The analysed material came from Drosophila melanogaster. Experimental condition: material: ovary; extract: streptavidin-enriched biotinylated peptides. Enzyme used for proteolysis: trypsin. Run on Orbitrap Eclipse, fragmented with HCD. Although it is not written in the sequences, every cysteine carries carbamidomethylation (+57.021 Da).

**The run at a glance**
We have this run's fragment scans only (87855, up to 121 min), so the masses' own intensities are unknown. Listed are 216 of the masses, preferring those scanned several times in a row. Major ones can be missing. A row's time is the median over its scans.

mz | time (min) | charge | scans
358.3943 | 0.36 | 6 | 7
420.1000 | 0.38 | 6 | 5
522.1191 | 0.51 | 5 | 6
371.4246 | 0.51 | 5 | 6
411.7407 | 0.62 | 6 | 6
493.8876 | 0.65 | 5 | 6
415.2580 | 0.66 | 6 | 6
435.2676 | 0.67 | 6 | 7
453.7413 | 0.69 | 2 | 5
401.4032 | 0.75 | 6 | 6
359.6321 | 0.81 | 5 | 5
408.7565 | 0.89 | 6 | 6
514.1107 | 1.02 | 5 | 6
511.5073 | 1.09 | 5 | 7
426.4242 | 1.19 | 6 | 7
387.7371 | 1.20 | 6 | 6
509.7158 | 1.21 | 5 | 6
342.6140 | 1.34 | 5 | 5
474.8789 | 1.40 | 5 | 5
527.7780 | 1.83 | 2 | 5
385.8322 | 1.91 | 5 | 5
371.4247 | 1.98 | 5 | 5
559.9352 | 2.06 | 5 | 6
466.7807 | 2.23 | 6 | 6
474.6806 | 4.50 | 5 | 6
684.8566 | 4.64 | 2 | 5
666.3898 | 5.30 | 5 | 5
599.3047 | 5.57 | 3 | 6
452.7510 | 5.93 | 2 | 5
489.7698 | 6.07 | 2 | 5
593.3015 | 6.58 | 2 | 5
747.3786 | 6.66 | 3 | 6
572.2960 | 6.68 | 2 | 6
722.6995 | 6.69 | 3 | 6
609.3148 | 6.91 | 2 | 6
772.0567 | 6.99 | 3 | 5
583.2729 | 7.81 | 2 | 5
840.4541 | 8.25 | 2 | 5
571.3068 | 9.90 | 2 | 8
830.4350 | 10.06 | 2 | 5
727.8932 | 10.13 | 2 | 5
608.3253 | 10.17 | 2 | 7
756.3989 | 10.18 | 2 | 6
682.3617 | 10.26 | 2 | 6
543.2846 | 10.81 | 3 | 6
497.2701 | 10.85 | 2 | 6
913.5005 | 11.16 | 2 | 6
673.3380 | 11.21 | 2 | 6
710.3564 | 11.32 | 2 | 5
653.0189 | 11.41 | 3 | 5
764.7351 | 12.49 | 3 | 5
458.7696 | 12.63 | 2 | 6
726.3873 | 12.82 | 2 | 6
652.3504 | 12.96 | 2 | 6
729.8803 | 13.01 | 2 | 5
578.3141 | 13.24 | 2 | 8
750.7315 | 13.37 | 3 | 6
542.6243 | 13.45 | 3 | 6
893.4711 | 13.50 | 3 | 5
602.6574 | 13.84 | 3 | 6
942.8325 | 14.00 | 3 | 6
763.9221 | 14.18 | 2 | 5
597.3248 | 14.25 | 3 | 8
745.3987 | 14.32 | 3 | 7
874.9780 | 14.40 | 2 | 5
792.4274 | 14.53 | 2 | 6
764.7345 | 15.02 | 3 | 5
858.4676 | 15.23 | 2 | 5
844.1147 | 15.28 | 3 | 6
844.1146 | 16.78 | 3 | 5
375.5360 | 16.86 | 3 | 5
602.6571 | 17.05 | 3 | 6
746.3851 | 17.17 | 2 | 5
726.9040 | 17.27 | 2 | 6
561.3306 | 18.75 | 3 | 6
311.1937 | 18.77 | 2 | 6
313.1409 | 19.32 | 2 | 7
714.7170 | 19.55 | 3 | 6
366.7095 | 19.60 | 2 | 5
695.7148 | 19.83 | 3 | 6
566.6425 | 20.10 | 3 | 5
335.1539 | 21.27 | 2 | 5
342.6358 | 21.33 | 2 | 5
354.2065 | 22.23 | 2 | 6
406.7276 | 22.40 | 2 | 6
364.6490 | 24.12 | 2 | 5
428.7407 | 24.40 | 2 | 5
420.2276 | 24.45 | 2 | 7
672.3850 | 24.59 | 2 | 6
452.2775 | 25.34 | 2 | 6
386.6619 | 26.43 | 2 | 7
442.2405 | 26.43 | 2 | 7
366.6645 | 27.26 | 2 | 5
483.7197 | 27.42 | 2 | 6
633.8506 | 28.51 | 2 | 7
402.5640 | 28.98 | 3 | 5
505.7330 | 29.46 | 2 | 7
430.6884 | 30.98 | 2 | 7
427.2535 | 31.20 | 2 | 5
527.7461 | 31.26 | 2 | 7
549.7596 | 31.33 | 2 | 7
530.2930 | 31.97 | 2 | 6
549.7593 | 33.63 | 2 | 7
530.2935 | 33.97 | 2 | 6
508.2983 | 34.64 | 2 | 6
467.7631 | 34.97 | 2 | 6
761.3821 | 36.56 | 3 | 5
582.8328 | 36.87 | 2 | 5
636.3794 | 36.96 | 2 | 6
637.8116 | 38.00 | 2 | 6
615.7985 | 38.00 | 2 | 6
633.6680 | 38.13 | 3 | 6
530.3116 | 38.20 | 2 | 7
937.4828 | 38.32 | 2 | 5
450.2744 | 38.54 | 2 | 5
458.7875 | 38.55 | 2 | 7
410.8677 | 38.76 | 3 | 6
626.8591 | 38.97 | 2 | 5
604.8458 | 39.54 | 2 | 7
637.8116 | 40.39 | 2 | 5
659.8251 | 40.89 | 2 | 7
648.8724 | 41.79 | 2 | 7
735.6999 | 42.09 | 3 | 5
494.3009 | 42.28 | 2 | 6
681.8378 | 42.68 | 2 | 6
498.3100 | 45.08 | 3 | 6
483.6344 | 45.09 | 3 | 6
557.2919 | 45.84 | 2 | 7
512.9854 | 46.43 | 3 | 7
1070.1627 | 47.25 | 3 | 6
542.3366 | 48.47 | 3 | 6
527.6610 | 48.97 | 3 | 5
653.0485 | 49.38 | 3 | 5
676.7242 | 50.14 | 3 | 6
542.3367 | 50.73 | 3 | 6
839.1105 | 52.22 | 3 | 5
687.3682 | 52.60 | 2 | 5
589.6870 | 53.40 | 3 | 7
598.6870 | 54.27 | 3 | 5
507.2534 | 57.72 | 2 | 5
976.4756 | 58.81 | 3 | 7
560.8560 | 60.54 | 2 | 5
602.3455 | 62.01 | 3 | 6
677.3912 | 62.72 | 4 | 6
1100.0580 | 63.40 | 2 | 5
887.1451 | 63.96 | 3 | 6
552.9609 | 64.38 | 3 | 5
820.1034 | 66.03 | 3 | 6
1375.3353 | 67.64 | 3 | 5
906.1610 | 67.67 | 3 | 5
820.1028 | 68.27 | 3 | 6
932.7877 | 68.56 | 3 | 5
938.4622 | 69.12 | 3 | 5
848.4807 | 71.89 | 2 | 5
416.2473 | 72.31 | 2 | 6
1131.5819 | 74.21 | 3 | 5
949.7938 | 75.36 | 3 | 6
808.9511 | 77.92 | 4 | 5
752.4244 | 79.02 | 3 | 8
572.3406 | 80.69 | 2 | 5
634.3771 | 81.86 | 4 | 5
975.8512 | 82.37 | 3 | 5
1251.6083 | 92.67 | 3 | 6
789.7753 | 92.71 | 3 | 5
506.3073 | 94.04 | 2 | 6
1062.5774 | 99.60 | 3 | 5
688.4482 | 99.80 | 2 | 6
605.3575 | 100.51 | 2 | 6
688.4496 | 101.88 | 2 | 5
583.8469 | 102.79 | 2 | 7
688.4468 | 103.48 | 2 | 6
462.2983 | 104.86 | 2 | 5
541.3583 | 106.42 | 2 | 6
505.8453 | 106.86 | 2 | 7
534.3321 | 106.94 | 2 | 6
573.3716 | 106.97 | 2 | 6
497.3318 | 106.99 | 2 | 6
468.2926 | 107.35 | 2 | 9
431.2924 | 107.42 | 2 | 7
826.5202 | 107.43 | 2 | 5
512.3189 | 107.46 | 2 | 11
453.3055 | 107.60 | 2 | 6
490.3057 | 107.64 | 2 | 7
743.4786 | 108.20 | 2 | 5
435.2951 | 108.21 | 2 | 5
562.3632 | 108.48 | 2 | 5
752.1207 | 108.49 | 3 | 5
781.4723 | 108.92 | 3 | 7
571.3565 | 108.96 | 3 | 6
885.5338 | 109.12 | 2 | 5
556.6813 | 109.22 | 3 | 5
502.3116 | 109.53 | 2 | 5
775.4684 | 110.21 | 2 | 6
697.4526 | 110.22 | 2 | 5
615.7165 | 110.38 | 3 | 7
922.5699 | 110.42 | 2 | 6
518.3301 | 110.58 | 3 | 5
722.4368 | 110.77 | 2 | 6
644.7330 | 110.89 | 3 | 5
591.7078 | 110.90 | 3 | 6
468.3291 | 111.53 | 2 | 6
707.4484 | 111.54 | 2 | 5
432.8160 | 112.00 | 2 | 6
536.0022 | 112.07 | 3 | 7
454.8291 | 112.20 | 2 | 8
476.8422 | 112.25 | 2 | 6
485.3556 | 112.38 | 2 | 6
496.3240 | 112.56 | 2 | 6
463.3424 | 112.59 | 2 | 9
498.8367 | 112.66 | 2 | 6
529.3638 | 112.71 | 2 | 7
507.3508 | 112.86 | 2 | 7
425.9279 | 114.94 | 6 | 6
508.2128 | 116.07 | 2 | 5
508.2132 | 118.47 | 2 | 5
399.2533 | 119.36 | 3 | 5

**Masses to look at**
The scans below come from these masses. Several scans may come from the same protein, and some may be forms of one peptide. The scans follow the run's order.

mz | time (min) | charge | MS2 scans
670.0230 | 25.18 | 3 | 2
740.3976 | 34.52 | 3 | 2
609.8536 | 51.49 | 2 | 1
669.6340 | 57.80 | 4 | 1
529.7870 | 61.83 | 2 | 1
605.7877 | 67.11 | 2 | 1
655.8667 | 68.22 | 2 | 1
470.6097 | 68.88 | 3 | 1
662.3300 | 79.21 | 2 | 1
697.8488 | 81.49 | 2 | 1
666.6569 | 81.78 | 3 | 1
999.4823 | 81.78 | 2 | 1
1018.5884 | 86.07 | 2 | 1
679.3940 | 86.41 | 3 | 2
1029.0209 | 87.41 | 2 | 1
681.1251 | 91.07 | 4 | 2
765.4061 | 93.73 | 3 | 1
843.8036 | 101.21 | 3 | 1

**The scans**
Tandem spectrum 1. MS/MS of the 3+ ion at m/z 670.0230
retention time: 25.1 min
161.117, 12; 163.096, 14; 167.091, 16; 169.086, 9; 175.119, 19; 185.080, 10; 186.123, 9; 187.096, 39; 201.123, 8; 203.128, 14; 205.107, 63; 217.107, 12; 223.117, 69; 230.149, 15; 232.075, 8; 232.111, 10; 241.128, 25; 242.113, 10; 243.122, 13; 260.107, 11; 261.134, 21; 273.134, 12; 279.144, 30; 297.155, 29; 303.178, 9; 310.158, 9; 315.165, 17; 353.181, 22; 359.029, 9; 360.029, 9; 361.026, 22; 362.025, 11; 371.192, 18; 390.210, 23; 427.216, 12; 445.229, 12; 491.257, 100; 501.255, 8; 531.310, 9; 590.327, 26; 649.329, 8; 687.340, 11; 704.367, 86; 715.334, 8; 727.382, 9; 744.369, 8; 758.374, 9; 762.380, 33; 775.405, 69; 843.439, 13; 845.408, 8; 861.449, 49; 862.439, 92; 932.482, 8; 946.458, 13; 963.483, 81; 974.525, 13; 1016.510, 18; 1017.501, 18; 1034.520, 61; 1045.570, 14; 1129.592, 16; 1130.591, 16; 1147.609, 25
What each peak is:
175.12	y1
187.10	y3-NH3^2+
201.12	internal-SI
230.15	b2
232.08	internal-AC
232.11	internal-CV-CO
260.11	internal-CV
297.16	internal-NVT-H2O
303.18	y2
315.17	internal-NVT
390.21	y3
491.26	y4
531.31	b5
590.33	y5
687.34	y6-NH3
704.37	y6
744.37	b7-H2O
758.37	y7-NH3
762.38	b7
775.41	y7
843.44	b8-H2O
845.41	y8-NH3
861.45	b8
862.44	y8
946.46	y9-NH3
963.48	y9
974.53	b9
1016.51	y10-H2O
1017.50	y10-NH3
1034.52	y10
1045.57	b10
1129.59	b11-NH3
1130.59	b11-NH3 13C
1147.61	y11
Top hit: TKSITACVLATSANVTSQR [firm]
Protein: Uncharacterized protein, isoform C (anon-WO0118547.268, A0A0S0WGR0)

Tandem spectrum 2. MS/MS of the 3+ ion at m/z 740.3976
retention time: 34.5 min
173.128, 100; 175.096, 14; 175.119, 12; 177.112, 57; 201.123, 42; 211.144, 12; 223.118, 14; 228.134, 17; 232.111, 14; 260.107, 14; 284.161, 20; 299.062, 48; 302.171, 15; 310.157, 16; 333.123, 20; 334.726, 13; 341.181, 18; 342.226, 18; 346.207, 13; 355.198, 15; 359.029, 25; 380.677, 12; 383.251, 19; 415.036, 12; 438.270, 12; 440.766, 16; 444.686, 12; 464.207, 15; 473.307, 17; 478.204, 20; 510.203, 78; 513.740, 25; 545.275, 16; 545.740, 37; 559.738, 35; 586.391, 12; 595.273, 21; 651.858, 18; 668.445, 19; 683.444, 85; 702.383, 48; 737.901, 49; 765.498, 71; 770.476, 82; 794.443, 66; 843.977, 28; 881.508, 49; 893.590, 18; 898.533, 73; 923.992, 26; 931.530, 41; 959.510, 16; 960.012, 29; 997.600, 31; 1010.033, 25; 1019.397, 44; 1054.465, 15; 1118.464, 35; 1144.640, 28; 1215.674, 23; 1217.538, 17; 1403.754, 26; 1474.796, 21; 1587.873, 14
What each peak is:
173.13	a2
201.12	b2
284.16	b3-H2O
302.17	b3
333.12	internal-TAC
346.21	y4
355.20	b4-H2O
651.86	y13^2+
702.38	y14^2+
737.90	y15^2+
794.44	y16^2+
843.98	y17^2+
923.99	y18^2+
931.53	y9
959.51	y19^2+
960.01	y19^2+ 13C
1010.03	y20^2+
1144.64	y11
1215.67	y12
1403.75	y14
1474.80	y15
1587.87	y16
Top hit: SITACVLATSANVTSQRLAGAK [firm]
Protein: Uncharacterized protein, isoform C (anon-WO0118547.268, A0A0S0WGR0)

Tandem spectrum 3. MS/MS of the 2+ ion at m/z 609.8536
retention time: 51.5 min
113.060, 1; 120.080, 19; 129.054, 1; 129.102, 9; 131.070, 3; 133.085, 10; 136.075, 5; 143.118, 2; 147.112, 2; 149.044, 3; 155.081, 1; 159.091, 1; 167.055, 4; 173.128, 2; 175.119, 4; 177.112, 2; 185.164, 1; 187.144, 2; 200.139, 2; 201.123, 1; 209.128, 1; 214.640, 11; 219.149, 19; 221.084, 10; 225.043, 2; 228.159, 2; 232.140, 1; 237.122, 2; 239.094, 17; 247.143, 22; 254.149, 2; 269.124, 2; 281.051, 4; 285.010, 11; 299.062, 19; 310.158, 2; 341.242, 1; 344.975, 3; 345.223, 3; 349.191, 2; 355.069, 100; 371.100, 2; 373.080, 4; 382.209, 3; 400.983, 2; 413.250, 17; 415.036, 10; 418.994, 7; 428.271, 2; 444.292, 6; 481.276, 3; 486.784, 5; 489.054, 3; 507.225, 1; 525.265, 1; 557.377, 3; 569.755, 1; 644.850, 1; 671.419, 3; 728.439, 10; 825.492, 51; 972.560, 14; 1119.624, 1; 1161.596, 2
What each peak is:
120.08	Imm-F
175.12	y1
219.15	a2
232.14	y2
247.14	b2
269.12	internal-PGN
345.22	y3
382.21	internal-PGNI
413.25	y8^2+
444.29	y4
481.28	internal-PGNIV
486.78	y9^2+
557.38	y5
671.42	y6
728.44	y7
825.49	y8
972.56	y9
1119.62	y10
Top hit: VFFPGNIVIGR [firm]
Protein: Uncharacterized protein, isoform A (Dmel\CG10254, Q9XZ32)

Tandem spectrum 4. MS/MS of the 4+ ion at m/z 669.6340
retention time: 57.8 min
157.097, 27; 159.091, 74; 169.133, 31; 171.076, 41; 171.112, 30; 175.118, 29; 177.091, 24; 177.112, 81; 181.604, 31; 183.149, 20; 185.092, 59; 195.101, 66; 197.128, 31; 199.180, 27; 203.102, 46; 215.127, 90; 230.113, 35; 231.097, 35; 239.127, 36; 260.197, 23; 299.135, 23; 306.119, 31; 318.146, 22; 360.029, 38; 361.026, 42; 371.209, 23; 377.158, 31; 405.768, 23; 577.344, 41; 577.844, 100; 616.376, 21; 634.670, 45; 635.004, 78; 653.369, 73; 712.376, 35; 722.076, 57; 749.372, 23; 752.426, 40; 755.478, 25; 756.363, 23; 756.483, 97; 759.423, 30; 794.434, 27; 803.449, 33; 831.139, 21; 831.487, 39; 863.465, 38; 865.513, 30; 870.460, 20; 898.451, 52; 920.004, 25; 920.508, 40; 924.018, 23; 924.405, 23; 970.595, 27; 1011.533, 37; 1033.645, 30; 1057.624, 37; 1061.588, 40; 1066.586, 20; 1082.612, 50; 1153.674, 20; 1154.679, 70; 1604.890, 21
What each peak is:
171.11	b2
175.12	y1
794.43	y13-NH3^2+
1061.59	y8
1604.89	y13
Top hit: GIITQPGYLKPIYAVCLQFKPIR [tentative]
Protein: Eukaryotic translation elongation factor, selenocysteine-specific (eEFSec, Q9W2H0), if the peptide is right

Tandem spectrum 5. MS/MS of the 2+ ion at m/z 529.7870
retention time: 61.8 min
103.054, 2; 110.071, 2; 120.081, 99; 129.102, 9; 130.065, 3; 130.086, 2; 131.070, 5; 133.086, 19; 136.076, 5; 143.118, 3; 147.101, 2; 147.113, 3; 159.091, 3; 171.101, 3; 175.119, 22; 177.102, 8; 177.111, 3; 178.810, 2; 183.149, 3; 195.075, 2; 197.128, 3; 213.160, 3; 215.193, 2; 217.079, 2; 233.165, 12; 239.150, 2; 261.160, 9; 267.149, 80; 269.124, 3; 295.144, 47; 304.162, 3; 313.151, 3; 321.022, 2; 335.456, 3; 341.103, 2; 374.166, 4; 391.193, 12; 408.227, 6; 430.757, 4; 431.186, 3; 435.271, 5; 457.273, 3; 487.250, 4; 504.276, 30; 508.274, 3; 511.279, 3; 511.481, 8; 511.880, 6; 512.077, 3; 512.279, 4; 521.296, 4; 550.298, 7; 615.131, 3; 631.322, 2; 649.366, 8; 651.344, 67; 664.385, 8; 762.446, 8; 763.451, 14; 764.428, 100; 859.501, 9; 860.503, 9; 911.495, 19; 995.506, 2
What each peak is:
120.08	Imm-F
175.12	y1
233.17	internal-FL-CO
261.16	internal-FL
267.15	a2
295.14	b2
304.16	y2
374.17	y3-NH3
391.19	y3
408.23	b3
487.25	y4-NH3
504.28	y4
651.34	y5
764.43	y6
911.50	y7
Top hit: FFLFLSER [firm]
Protein: Uncharacterized protein, isoform C (anon-WO0118547.268, A0A0S0WGR0)

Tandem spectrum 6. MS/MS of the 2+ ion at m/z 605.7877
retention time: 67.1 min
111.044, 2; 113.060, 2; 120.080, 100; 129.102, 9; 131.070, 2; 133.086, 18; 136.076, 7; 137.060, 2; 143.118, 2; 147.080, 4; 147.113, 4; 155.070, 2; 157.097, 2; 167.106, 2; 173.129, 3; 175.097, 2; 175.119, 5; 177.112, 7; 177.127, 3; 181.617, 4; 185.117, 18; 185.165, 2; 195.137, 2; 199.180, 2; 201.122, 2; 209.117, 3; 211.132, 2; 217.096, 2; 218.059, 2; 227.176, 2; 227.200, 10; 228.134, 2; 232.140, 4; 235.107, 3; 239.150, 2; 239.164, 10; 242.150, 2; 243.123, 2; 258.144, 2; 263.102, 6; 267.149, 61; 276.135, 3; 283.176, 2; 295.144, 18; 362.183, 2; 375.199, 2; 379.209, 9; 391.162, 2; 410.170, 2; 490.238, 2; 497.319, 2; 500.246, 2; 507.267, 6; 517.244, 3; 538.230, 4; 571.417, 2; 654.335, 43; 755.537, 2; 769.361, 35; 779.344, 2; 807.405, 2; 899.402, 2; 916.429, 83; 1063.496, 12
What each peak is:
120.08	Imm-F
175.12	y1
232.14	y2
235.11	internal-FD-CO
263.10	internal-FD
267.15	a2
276.14	internal-FQ
295.14	b2
362.18	y3-NH3
379.21	y3
391.16	internal-DFQ
410.17	internal-FFD
490.24	y4-NH3
507.27	y4
538.23	internal-FDFQ
654.34	y5
769.36	y6
899.40	y7-NH3
916.43	y7
1063.50	y8
Top hit: FFFDFQFGR [firm]
Protein: Uncharacterized protein, isoform A (Dmel\CG10254, Q9XZ32)

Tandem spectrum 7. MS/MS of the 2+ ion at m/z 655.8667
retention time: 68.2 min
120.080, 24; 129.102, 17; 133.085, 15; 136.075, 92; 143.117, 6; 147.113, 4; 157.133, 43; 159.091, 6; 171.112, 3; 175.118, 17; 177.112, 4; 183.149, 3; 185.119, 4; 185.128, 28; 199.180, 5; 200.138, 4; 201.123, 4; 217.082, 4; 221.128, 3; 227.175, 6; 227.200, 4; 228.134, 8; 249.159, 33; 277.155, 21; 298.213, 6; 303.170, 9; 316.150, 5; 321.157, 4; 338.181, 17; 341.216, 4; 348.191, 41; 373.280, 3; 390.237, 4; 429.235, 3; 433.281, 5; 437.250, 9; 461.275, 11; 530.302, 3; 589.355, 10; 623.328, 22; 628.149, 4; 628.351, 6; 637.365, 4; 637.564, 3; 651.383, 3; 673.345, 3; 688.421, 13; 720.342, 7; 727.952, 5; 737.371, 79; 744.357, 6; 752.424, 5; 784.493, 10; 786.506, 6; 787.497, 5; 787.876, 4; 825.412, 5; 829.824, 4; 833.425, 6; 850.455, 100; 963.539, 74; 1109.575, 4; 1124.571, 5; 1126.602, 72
What each peak is:
136.08	Imm-Y
157.13	a2
159.09	Imm-W
175.12	y1
185.13	b2
199.18	internal-LL-CO
200.14	internal-LN-CO
227.18	internal-LL
228.13	internal-LN
249.16	internal-LY-CO
277.16	internal-LY
321.16	y2-NH3
338.18	y2
341.22	internal-LLN
348.19	b3
390.24	internal-LYL
433.28	a4
437.25	y3
461.28	b4
623.33	y4
720.34	y5-NH3
737.37	y5
833.43	y6-NH3
850.46	y6
963.54	y7
1109.58	y8-NH3
1126.60	y8
Top hit: ALYLLNWVYR [firm]
Protein: ER lumen protein-retaining receptor (KdelR, O76767)

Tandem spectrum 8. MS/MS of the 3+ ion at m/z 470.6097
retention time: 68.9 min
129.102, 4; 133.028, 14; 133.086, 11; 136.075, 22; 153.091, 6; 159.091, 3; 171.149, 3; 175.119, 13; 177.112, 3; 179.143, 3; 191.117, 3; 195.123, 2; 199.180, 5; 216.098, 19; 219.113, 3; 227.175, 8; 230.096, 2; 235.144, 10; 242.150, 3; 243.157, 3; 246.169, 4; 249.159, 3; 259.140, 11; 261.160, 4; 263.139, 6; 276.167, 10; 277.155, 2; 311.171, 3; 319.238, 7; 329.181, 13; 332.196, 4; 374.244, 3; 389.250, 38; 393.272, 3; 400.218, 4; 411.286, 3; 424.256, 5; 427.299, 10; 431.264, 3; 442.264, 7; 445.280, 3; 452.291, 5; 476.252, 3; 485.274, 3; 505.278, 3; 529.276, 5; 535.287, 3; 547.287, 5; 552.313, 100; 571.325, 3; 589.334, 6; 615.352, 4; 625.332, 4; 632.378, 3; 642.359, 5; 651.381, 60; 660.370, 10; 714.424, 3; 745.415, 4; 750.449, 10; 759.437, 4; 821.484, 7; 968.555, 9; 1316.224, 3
What each peak is:
136.08	Imm-Y
175.12	y1
191.12	internal-FA-CO
199.18	internal-IL-CO
216.10	b2
219.11	internal-FA
227.18	internal-IL
235.14	internal-VY-CO
242.15	internal-QI
249.16	internal-YL-CO
259.14	y2-NH3
261.16	internal-LF
263.14	internal-VY
276.17	y2
277.16	internal-YL
311.17	b3-H2O
329.18	b3
332.20	internal-LFA
374.24	internal-ILF
389.25	y3
424.26	b4-H2O
431.26	internal-LFAV
442.26	b4
445.28	internal-ILFA
535.29	y4-NH3
552.31	y4
571.33	b5-H2O
589.33	b5
632.38	a6
642.36	b6-H2O
651.38	y5
660.37	b6
750.45	y6
759.44	b7
821.48	y7
968.56	y8
Top hit: SQILFAVVYLTR [firm]
Protein: ER lumen protein-retaining receptor (KdelR, O76767)

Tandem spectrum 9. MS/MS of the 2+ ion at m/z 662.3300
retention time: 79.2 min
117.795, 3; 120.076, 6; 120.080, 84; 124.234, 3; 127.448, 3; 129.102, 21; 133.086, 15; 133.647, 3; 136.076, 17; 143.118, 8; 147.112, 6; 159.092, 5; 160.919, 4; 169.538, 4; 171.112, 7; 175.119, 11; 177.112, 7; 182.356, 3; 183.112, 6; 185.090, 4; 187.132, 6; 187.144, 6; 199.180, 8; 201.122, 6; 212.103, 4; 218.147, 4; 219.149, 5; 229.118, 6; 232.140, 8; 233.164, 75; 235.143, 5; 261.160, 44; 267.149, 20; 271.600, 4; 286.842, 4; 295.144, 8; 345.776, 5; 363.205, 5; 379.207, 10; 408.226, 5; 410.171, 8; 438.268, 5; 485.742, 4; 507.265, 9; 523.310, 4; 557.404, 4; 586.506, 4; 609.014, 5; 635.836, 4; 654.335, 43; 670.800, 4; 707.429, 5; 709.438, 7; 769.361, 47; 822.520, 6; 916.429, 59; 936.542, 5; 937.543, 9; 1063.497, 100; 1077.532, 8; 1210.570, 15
Relative to scan 6, this peptide measures about 113.08 Da heavier. Shared peaks include scan 6's y1, y2, y3, y4, y5, y6, y7 and y8. Moved by the same mass: that scan's b2 to 408.23 (b3 here).
What each peak is:
120.08	Imm-F
175.12	y1
232.14	y2
233.16	a2
261.16	b2
267.15	internal-FF-CO
295.14	internal-FF
379.21	y3
408.23	b3
410.17	internal-FFD
507.27	y4
654.34	y5
769.36	y6
916.43	y7
1063.50	y8
1210.57	y9
Top hit: LFFFDFQFGR [firm]
Protein: Uncharacterized protein, isoform A (Dmel\CG10254, Q9XZ32)

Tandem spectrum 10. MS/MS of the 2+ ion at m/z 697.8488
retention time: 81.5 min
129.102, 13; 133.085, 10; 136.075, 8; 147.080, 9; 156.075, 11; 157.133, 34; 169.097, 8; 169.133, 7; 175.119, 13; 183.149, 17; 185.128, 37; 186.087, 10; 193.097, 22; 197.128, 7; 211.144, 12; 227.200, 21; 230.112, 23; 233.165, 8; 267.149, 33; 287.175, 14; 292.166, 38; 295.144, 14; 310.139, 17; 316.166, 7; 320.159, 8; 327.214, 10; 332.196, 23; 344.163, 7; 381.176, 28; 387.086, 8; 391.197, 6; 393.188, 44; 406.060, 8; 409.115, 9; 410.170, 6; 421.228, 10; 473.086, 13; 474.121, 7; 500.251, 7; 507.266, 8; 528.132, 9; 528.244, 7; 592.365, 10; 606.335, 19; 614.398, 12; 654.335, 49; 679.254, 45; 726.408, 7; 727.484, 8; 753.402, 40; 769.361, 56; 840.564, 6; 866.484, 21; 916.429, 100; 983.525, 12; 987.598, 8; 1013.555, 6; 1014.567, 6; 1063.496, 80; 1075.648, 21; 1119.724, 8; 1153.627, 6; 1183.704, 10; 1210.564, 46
Compared with scan 9, the neutral mass is about 71.04 Da heavier. The peaks in common include scan 9's y1, y4, y5, y6, y7, y8 and y9. Shifted by that mass: that scan's b2 to 332.20 (b3 here).
What each peak is:
157.13	a2
175.12	y1
185.13	b2
332.20	b3
410.17	internal-FFD
507.27	y4
654.34	y5
769.36	y6
916.43	y7
1063.50	y8
1210.56	y9
Top hit: ALFFFDFQFGR [firm]
Protein: Uncharacterized protein, isoform A (Dmel\CG10254, Q9XZ32)

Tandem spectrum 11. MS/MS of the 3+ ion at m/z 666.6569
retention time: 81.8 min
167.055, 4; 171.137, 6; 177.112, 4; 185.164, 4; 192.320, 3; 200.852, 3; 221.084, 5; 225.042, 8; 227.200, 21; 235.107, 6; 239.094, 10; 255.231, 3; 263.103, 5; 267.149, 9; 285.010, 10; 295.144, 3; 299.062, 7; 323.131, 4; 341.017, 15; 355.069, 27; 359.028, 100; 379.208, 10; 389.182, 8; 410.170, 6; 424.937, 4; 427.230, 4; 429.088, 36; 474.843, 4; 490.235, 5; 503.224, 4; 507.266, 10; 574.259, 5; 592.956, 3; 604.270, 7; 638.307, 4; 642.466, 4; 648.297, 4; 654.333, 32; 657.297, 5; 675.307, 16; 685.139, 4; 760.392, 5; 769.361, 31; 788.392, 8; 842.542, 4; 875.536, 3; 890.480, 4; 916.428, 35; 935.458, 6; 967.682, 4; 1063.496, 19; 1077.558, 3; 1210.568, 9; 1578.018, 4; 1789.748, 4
Compared with scan 10, the neutral mass is about 603.27 Da heavier. Shared peaks include scan 10's y4, y5, y6, y7, y8 and y9. Shifted by that mass: scan 10's b2 to 788.39 (b7 here), b3 to 935.46 (b8 here).
What each peak is:
379.21	y3
389.18	internal-PYQ
410.17	internal-FFD
427.23	internal-QNAL
503.22	internal-PYQN
507.27	y4
574.26	internal-PYQNA
604.27	b5
654.33	y5
657.30	b6-H2O
675.31	b6
760.39	a7
769.36	y6
788.39	b7
916.43	y7
935.46	b8
1063.50	y8
1210.57	y9
Top hit: TPYQNALFFFDFQFGR [firm]
Protein: Uncharacterized protein, isoform A (Dmel\CG10254, Q9XZ32)

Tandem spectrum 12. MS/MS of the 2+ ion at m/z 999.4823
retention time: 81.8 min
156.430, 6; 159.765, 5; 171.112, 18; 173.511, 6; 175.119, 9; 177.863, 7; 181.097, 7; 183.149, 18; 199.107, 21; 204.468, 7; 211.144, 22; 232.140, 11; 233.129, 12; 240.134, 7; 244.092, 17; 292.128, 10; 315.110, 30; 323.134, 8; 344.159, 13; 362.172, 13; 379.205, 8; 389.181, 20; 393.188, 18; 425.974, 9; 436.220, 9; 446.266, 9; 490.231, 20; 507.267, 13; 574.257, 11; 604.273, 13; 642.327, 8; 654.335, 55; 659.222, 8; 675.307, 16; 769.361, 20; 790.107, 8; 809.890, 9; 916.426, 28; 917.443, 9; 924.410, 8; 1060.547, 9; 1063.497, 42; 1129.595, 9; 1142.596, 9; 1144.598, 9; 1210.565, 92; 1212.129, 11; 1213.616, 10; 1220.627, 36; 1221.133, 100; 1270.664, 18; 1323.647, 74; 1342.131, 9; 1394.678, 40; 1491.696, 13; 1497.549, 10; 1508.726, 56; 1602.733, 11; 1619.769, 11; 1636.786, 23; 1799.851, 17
Same neutral mass as scan 11, in a different charge state and at about the same time. Shared peaks include scan 11's b6, y3, y4, y5, y6, y7, y8 and y9.
What each peak is:
171.11	a2
175.12	y1
181.10	b2-H2O
199.11	b2
232.14	y2
292.13	internal-YQ
344.16	b3-H2O
362.17	b3
379.21	y3
389.18	internal-PYQ
490.23	b4
507.27	y4
574.26	internal-PYQNA
604.27	b5
654.34	y5
675.31	b6
769.36	y6
809.89	y13-H2O^2+
916.43	y7
917.44	b8-H2O
1063.50	y8
1210.57	y9
1323.65	y10
1394.68	y11
1491.70	b12
1508.73	y12
1602.73	b13-NH3
1619.77	b13
1636.79	y13
1799.85	y14
Top hit: TPYQNALFFFDFQFGR [firm]
Protein: Uncharacterized protein, isoform A (Dmel\CG10254, Q9XZ32)

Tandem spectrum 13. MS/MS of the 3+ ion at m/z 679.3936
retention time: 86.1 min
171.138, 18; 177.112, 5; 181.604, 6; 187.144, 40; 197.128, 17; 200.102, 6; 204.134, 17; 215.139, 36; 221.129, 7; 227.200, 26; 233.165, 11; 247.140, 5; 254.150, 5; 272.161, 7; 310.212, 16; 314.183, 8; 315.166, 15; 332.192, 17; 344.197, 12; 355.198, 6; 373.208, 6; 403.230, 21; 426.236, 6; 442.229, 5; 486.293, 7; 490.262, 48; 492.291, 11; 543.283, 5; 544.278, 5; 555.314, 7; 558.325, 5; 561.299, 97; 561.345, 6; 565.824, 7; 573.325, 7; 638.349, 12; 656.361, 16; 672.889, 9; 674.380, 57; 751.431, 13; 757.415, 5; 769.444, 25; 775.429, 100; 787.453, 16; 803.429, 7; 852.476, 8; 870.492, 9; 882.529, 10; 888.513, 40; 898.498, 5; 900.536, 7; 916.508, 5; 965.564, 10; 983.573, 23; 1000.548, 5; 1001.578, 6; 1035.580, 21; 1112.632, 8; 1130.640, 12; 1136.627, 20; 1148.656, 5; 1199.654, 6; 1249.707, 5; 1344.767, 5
What each peak is:
187.14	a2
197.13	b2-H2O
200.10	internal-AQ
204.13	y2
215.14	b2
254.15	internal-TLG-H2O
272.16	internal-TLG
310.21	b3-H2O
314.18	y3-H2O
315.17	y3-NH3
332.19	y3
373.21	internal-TLGT
403.23	y4
486.29	b5
490.26	y5
543.28	y6-H2O
544.28	y6-NH3
555.31	b6-H2O
561.30	y6
573.33	b6
656.36	b7-H2O
672.89	y13-H2O^2+
757.42	y8-H2O
769.44	b8-H2O
775.43	y8
787.45	b8
882.53	b9-H2O
888.51	y9
900.54	b9
983.57	b10-H2O
1001.58	b10
1035.58	y10
1130.64	b11-H2O
1136.63	y11
1148.66	b11
1249.71	y12
1344.77	b13-H2O
Top hit: ITLGTSTLLTFITLASAQGK [firm]
Protein: pH-sensitive chloride channel 2 (CT21430, Q9W4G1)

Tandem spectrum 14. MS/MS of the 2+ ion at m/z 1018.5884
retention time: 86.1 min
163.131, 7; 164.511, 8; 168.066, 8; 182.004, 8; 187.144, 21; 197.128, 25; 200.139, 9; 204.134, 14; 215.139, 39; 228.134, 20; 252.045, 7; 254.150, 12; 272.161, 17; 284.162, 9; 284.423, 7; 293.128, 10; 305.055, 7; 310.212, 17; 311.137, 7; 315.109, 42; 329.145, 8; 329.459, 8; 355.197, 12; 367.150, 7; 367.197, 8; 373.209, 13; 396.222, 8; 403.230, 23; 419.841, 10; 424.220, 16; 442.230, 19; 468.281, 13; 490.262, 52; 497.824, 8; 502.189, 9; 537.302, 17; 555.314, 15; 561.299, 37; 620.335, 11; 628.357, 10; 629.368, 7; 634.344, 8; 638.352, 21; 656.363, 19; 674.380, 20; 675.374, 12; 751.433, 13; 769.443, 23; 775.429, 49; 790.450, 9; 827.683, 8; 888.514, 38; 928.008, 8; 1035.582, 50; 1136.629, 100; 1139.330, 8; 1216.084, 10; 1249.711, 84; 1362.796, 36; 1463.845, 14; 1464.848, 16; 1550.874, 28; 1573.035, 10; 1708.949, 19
Same neutral mass as scan 13, at another charge and at about the same time. The peaks in common include scan 13's y4, y5, y6, y8, y9, y10, y11 and y12.
What each peak is:
187.14	a2
197.13	b2-H2O
204.13	y2
215.14	b2
254.15	internal-TLG-H2O
272.16	internal-TLG
310.21	b3-H2O
373.21	internal-TLGT
403.23	y4
468.28	b5-H2O
490.26	y5
555.31	b6-H2O
561.30	y6
656.36	b7-H2O
769.44	b8-H2O
775.43	y8
888.51	y9
1035.58	y10
1136.63	y11
1249.71	y12
1362.80	b13
1463.85	y14
1464.85	y14 13C
1550.87	y15
1708.95	y17
Top hit: ITLGTSTLLTFITLASAQGK [firm]
Protein: pH-sensitive chloride channel 2 (CT21430, Q9W4G1)

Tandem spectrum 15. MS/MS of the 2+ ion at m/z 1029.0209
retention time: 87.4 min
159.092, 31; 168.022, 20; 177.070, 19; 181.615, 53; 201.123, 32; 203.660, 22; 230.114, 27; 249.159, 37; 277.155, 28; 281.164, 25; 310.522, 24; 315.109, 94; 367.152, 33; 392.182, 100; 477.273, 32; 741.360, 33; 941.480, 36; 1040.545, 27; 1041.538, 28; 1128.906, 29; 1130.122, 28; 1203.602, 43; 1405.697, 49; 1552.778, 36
What each peak is:
201.12	internal-SL
249.16	a2
277.16	b2
392.18	b3
741.36	y6
941.48	y8
1040.55	y9
1203.60	b10
1405.70	y12
1552.78	y13
Top hit: YLDLFTTYVSLYNSVMK [firm]
Protein: ER lumen protein-retaining receptor (KdelR, O76767)

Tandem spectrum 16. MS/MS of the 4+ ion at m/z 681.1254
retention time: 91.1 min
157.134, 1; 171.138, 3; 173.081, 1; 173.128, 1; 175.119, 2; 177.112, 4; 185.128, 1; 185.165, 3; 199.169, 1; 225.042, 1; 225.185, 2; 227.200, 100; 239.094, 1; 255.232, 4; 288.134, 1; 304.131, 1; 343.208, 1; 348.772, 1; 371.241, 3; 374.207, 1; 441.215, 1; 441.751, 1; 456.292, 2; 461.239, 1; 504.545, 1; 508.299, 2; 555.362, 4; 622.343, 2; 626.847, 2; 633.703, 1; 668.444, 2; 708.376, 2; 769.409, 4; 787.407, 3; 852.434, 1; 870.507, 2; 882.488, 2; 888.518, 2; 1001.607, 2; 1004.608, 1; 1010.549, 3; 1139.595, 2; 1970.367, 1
What each peak is:
175.12	y1
185.17	a2
371.24	y3
374.21	internal-PLY
441.75	y7^2+
461.24	internal-PLYS
508.30	y4
622.34	y5
626.85	y10^2+
708.38	y11^2+
769.41	y6
787.41	y13^2+
852.43	y14-NH3^2+
870.51	b8-H2O
882.49	y7
888.52	b8
1001.61	b9
1010.55	y8
1139.60	y9
Top hit: VLSKPLYSLFGTYLEQLFNHPVR [firm]
Protein: Uncharacterized protein, isoform C (anon-WO0118547.268, A0A0S0WGR0)

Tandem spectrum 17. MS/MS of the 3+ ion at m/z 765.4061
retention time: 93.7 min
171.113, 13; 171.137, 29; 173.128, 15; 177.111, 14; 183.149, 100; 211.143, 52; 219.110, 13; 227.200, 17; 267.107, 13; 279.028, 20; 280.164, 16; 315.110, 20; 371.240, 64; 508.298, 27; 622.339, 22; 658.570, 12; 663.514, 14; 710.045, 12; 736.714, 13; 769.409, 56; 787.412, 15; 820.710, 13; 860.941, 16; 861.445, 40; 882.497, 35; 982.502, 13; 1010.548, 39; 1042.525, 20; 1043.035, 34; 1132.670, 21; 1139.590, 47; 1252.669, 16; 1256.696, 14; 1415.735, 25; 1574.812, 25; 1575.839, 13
Against scan 16, this peptide measures about 427.28 Da lighter. Recurring here: scan 16's y3, y4, y5, y6, y7, y8, y9 and y13^2+.
What each peak is:
183.15	a2
211.14	b2
371.24	y3
508.30	y4
622.34	y5
769.41	y6
787.41	y13^2+
860.94	y14^2+
861.45	b8-H2O
882.50	y7
1010.55	y8
1042.53	b9
1139.59	y9
1252.67	y10
1415.74	y11
Top hit: PLYSLFGTYLEQLFNHPVR [firm]
Protein: Uncharacterized protein, isoform C (anon-WO0118547.268, A0A0S0WGR0)

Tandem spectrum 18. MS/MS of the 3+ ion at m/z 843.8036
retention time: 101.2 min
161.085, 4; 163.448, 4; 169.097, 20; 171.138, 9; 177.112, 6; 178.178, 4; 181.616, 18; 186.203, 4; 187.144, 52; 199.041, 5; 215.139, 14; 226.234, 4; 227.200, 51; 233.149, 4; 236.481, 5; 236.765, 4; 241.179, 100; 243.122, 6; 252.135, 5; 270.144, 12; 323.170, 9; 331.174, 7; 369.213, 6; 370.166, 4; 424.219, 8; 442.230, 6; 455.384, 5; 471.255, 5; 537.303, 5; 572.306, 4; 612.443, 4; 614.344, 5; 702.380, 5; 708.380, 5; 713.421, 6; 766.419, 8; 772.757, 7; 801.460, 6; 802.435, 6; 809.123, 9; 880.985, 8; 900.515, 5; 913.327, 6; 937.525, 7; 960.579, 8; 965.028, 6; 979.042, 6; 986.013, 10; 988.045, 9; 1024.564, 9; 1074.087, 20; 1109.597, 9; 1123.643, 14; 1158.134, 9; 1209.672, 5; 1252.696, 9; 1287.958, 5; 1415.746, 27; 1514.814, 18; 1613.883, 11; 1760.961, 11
What each peak is:
187.14	a2
215.14	b2
233.15	y2
252.14	internal-PAT-H2O
270.14	internal-PAT
442.23	internal-PATAT
537.30	b6-H2O
708.38	y12^2+
713.42	y7-H2O
880.99	y15^2+
937.53	y16^2+
960.58	y9
979.04	y17-H2O^2+
988.05	y17^2+
1074.09	y19^2+
1109.60	y20^2+
1123.64	y10
1158.13	y21^2+
1252.70	y11
1415.75	y12
1514.81	y13
1613.88	y14
1760.96	y15
Top hit: TIPATATLFVVYEYTKRALSATL [firm]
Protein: FI24221p1 (CG1628-RB, X4Z298)

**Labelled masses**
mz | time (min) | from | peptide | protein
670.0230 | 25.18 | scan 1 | TKSITACVLATSANVTSQR | Uncharacterized protein, isoform C (A0A0S0WGR0)
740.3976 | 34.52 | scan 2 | SITACVLATSANVTSQRLAGAK | Uncharacterized protein, isoform C (A0A0S0WGR0)
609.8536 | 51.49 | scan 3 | VFFPGNIVIGR | Uncharacterized protein, isoform A (Q9XZ32)
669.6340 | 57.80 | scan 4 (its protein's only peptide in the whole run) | GIITQPGYLKPIYAVCLQFKPIR (uncertain) | eEFSec, if the peptide is right (rests on one peptide)
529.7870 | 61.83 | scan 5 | FFLFLSER | Uncharacterized protein, isoform C (A0A0S0WGR0)
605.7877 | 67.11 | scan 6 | FFFDFQFGR | Uncharacterized protein, isoform A (Q9XZ32)
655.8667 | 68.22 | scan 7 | ALYLLNWVYR | KdelR
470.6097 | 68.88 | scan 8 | SQILFAVVYLTR | KdelR
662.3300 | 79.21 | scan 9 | LFFFDFQFGR | Uncharacterized protein, isoform A (Q9XZ32)
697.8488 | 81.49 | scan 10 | ALFFFDFQFGR | Uncharacterized protein, isoform A (Q9XZ32)
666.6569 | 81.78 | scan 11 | TPYQNALFFFDFQFGR | Uncharacterized protein, isoform A (Q9XZ32)
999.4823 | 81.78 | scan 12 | TPYQNALFFFDFQFGR | Uncharacterized protein, isoform A (Q9XZ32)
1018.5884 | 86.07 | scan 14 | ITLGTSTLLTFITLASAQGK | pH-sensitive chloride channel 2 (Q9W4G1)
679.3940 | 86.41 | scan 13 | ITLGTSTLLTFITLASAQGK | pH-sensitive chloride channel 2 (Q9W4G1)
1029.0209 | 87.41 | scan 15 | YLDLFTTYVSLYNSVMK | KdelR
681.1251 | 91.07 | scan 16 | VLSKPLYSLFGTYLEQLFNHPVR | Uncharacterized protein, isoform C (A0A0S0WGR0)
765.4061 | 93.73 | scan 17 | PLYSLFGTYLEQLFNHPVR | Uncharacterized protein, isoform C (A0A0S0WGR0)
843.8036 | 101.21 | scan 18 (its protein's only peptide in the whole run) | TIPATATLFVVYEYTKRALSATL | FI24221p1 (X4Z298) (rests on one peptide)

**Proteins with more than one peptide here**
- Scans 1, 2, 5, 16 and 17: 5 peptides of Uncharacterized protein, isoform C (anon-WO0118547.268, A0A0S0WGR0). These scans cover residues 66-112 and 154-161 of its 255 residues.
- Scans 3, 6, 9, 10, 11 and 12: 5 peptides of Uncharacterized protein, isoform A (Dmel\CG10254, Q9XZ32). These scans cover residues 263-273 and 1163-1178 of its 1398 residues.
- Scans 7, 8 and 15: 3 peptides of ER lumen protein-retaining receptor (KdelR, O76767). These scans cover residues 36-64 and 160-169 of its 212 residues.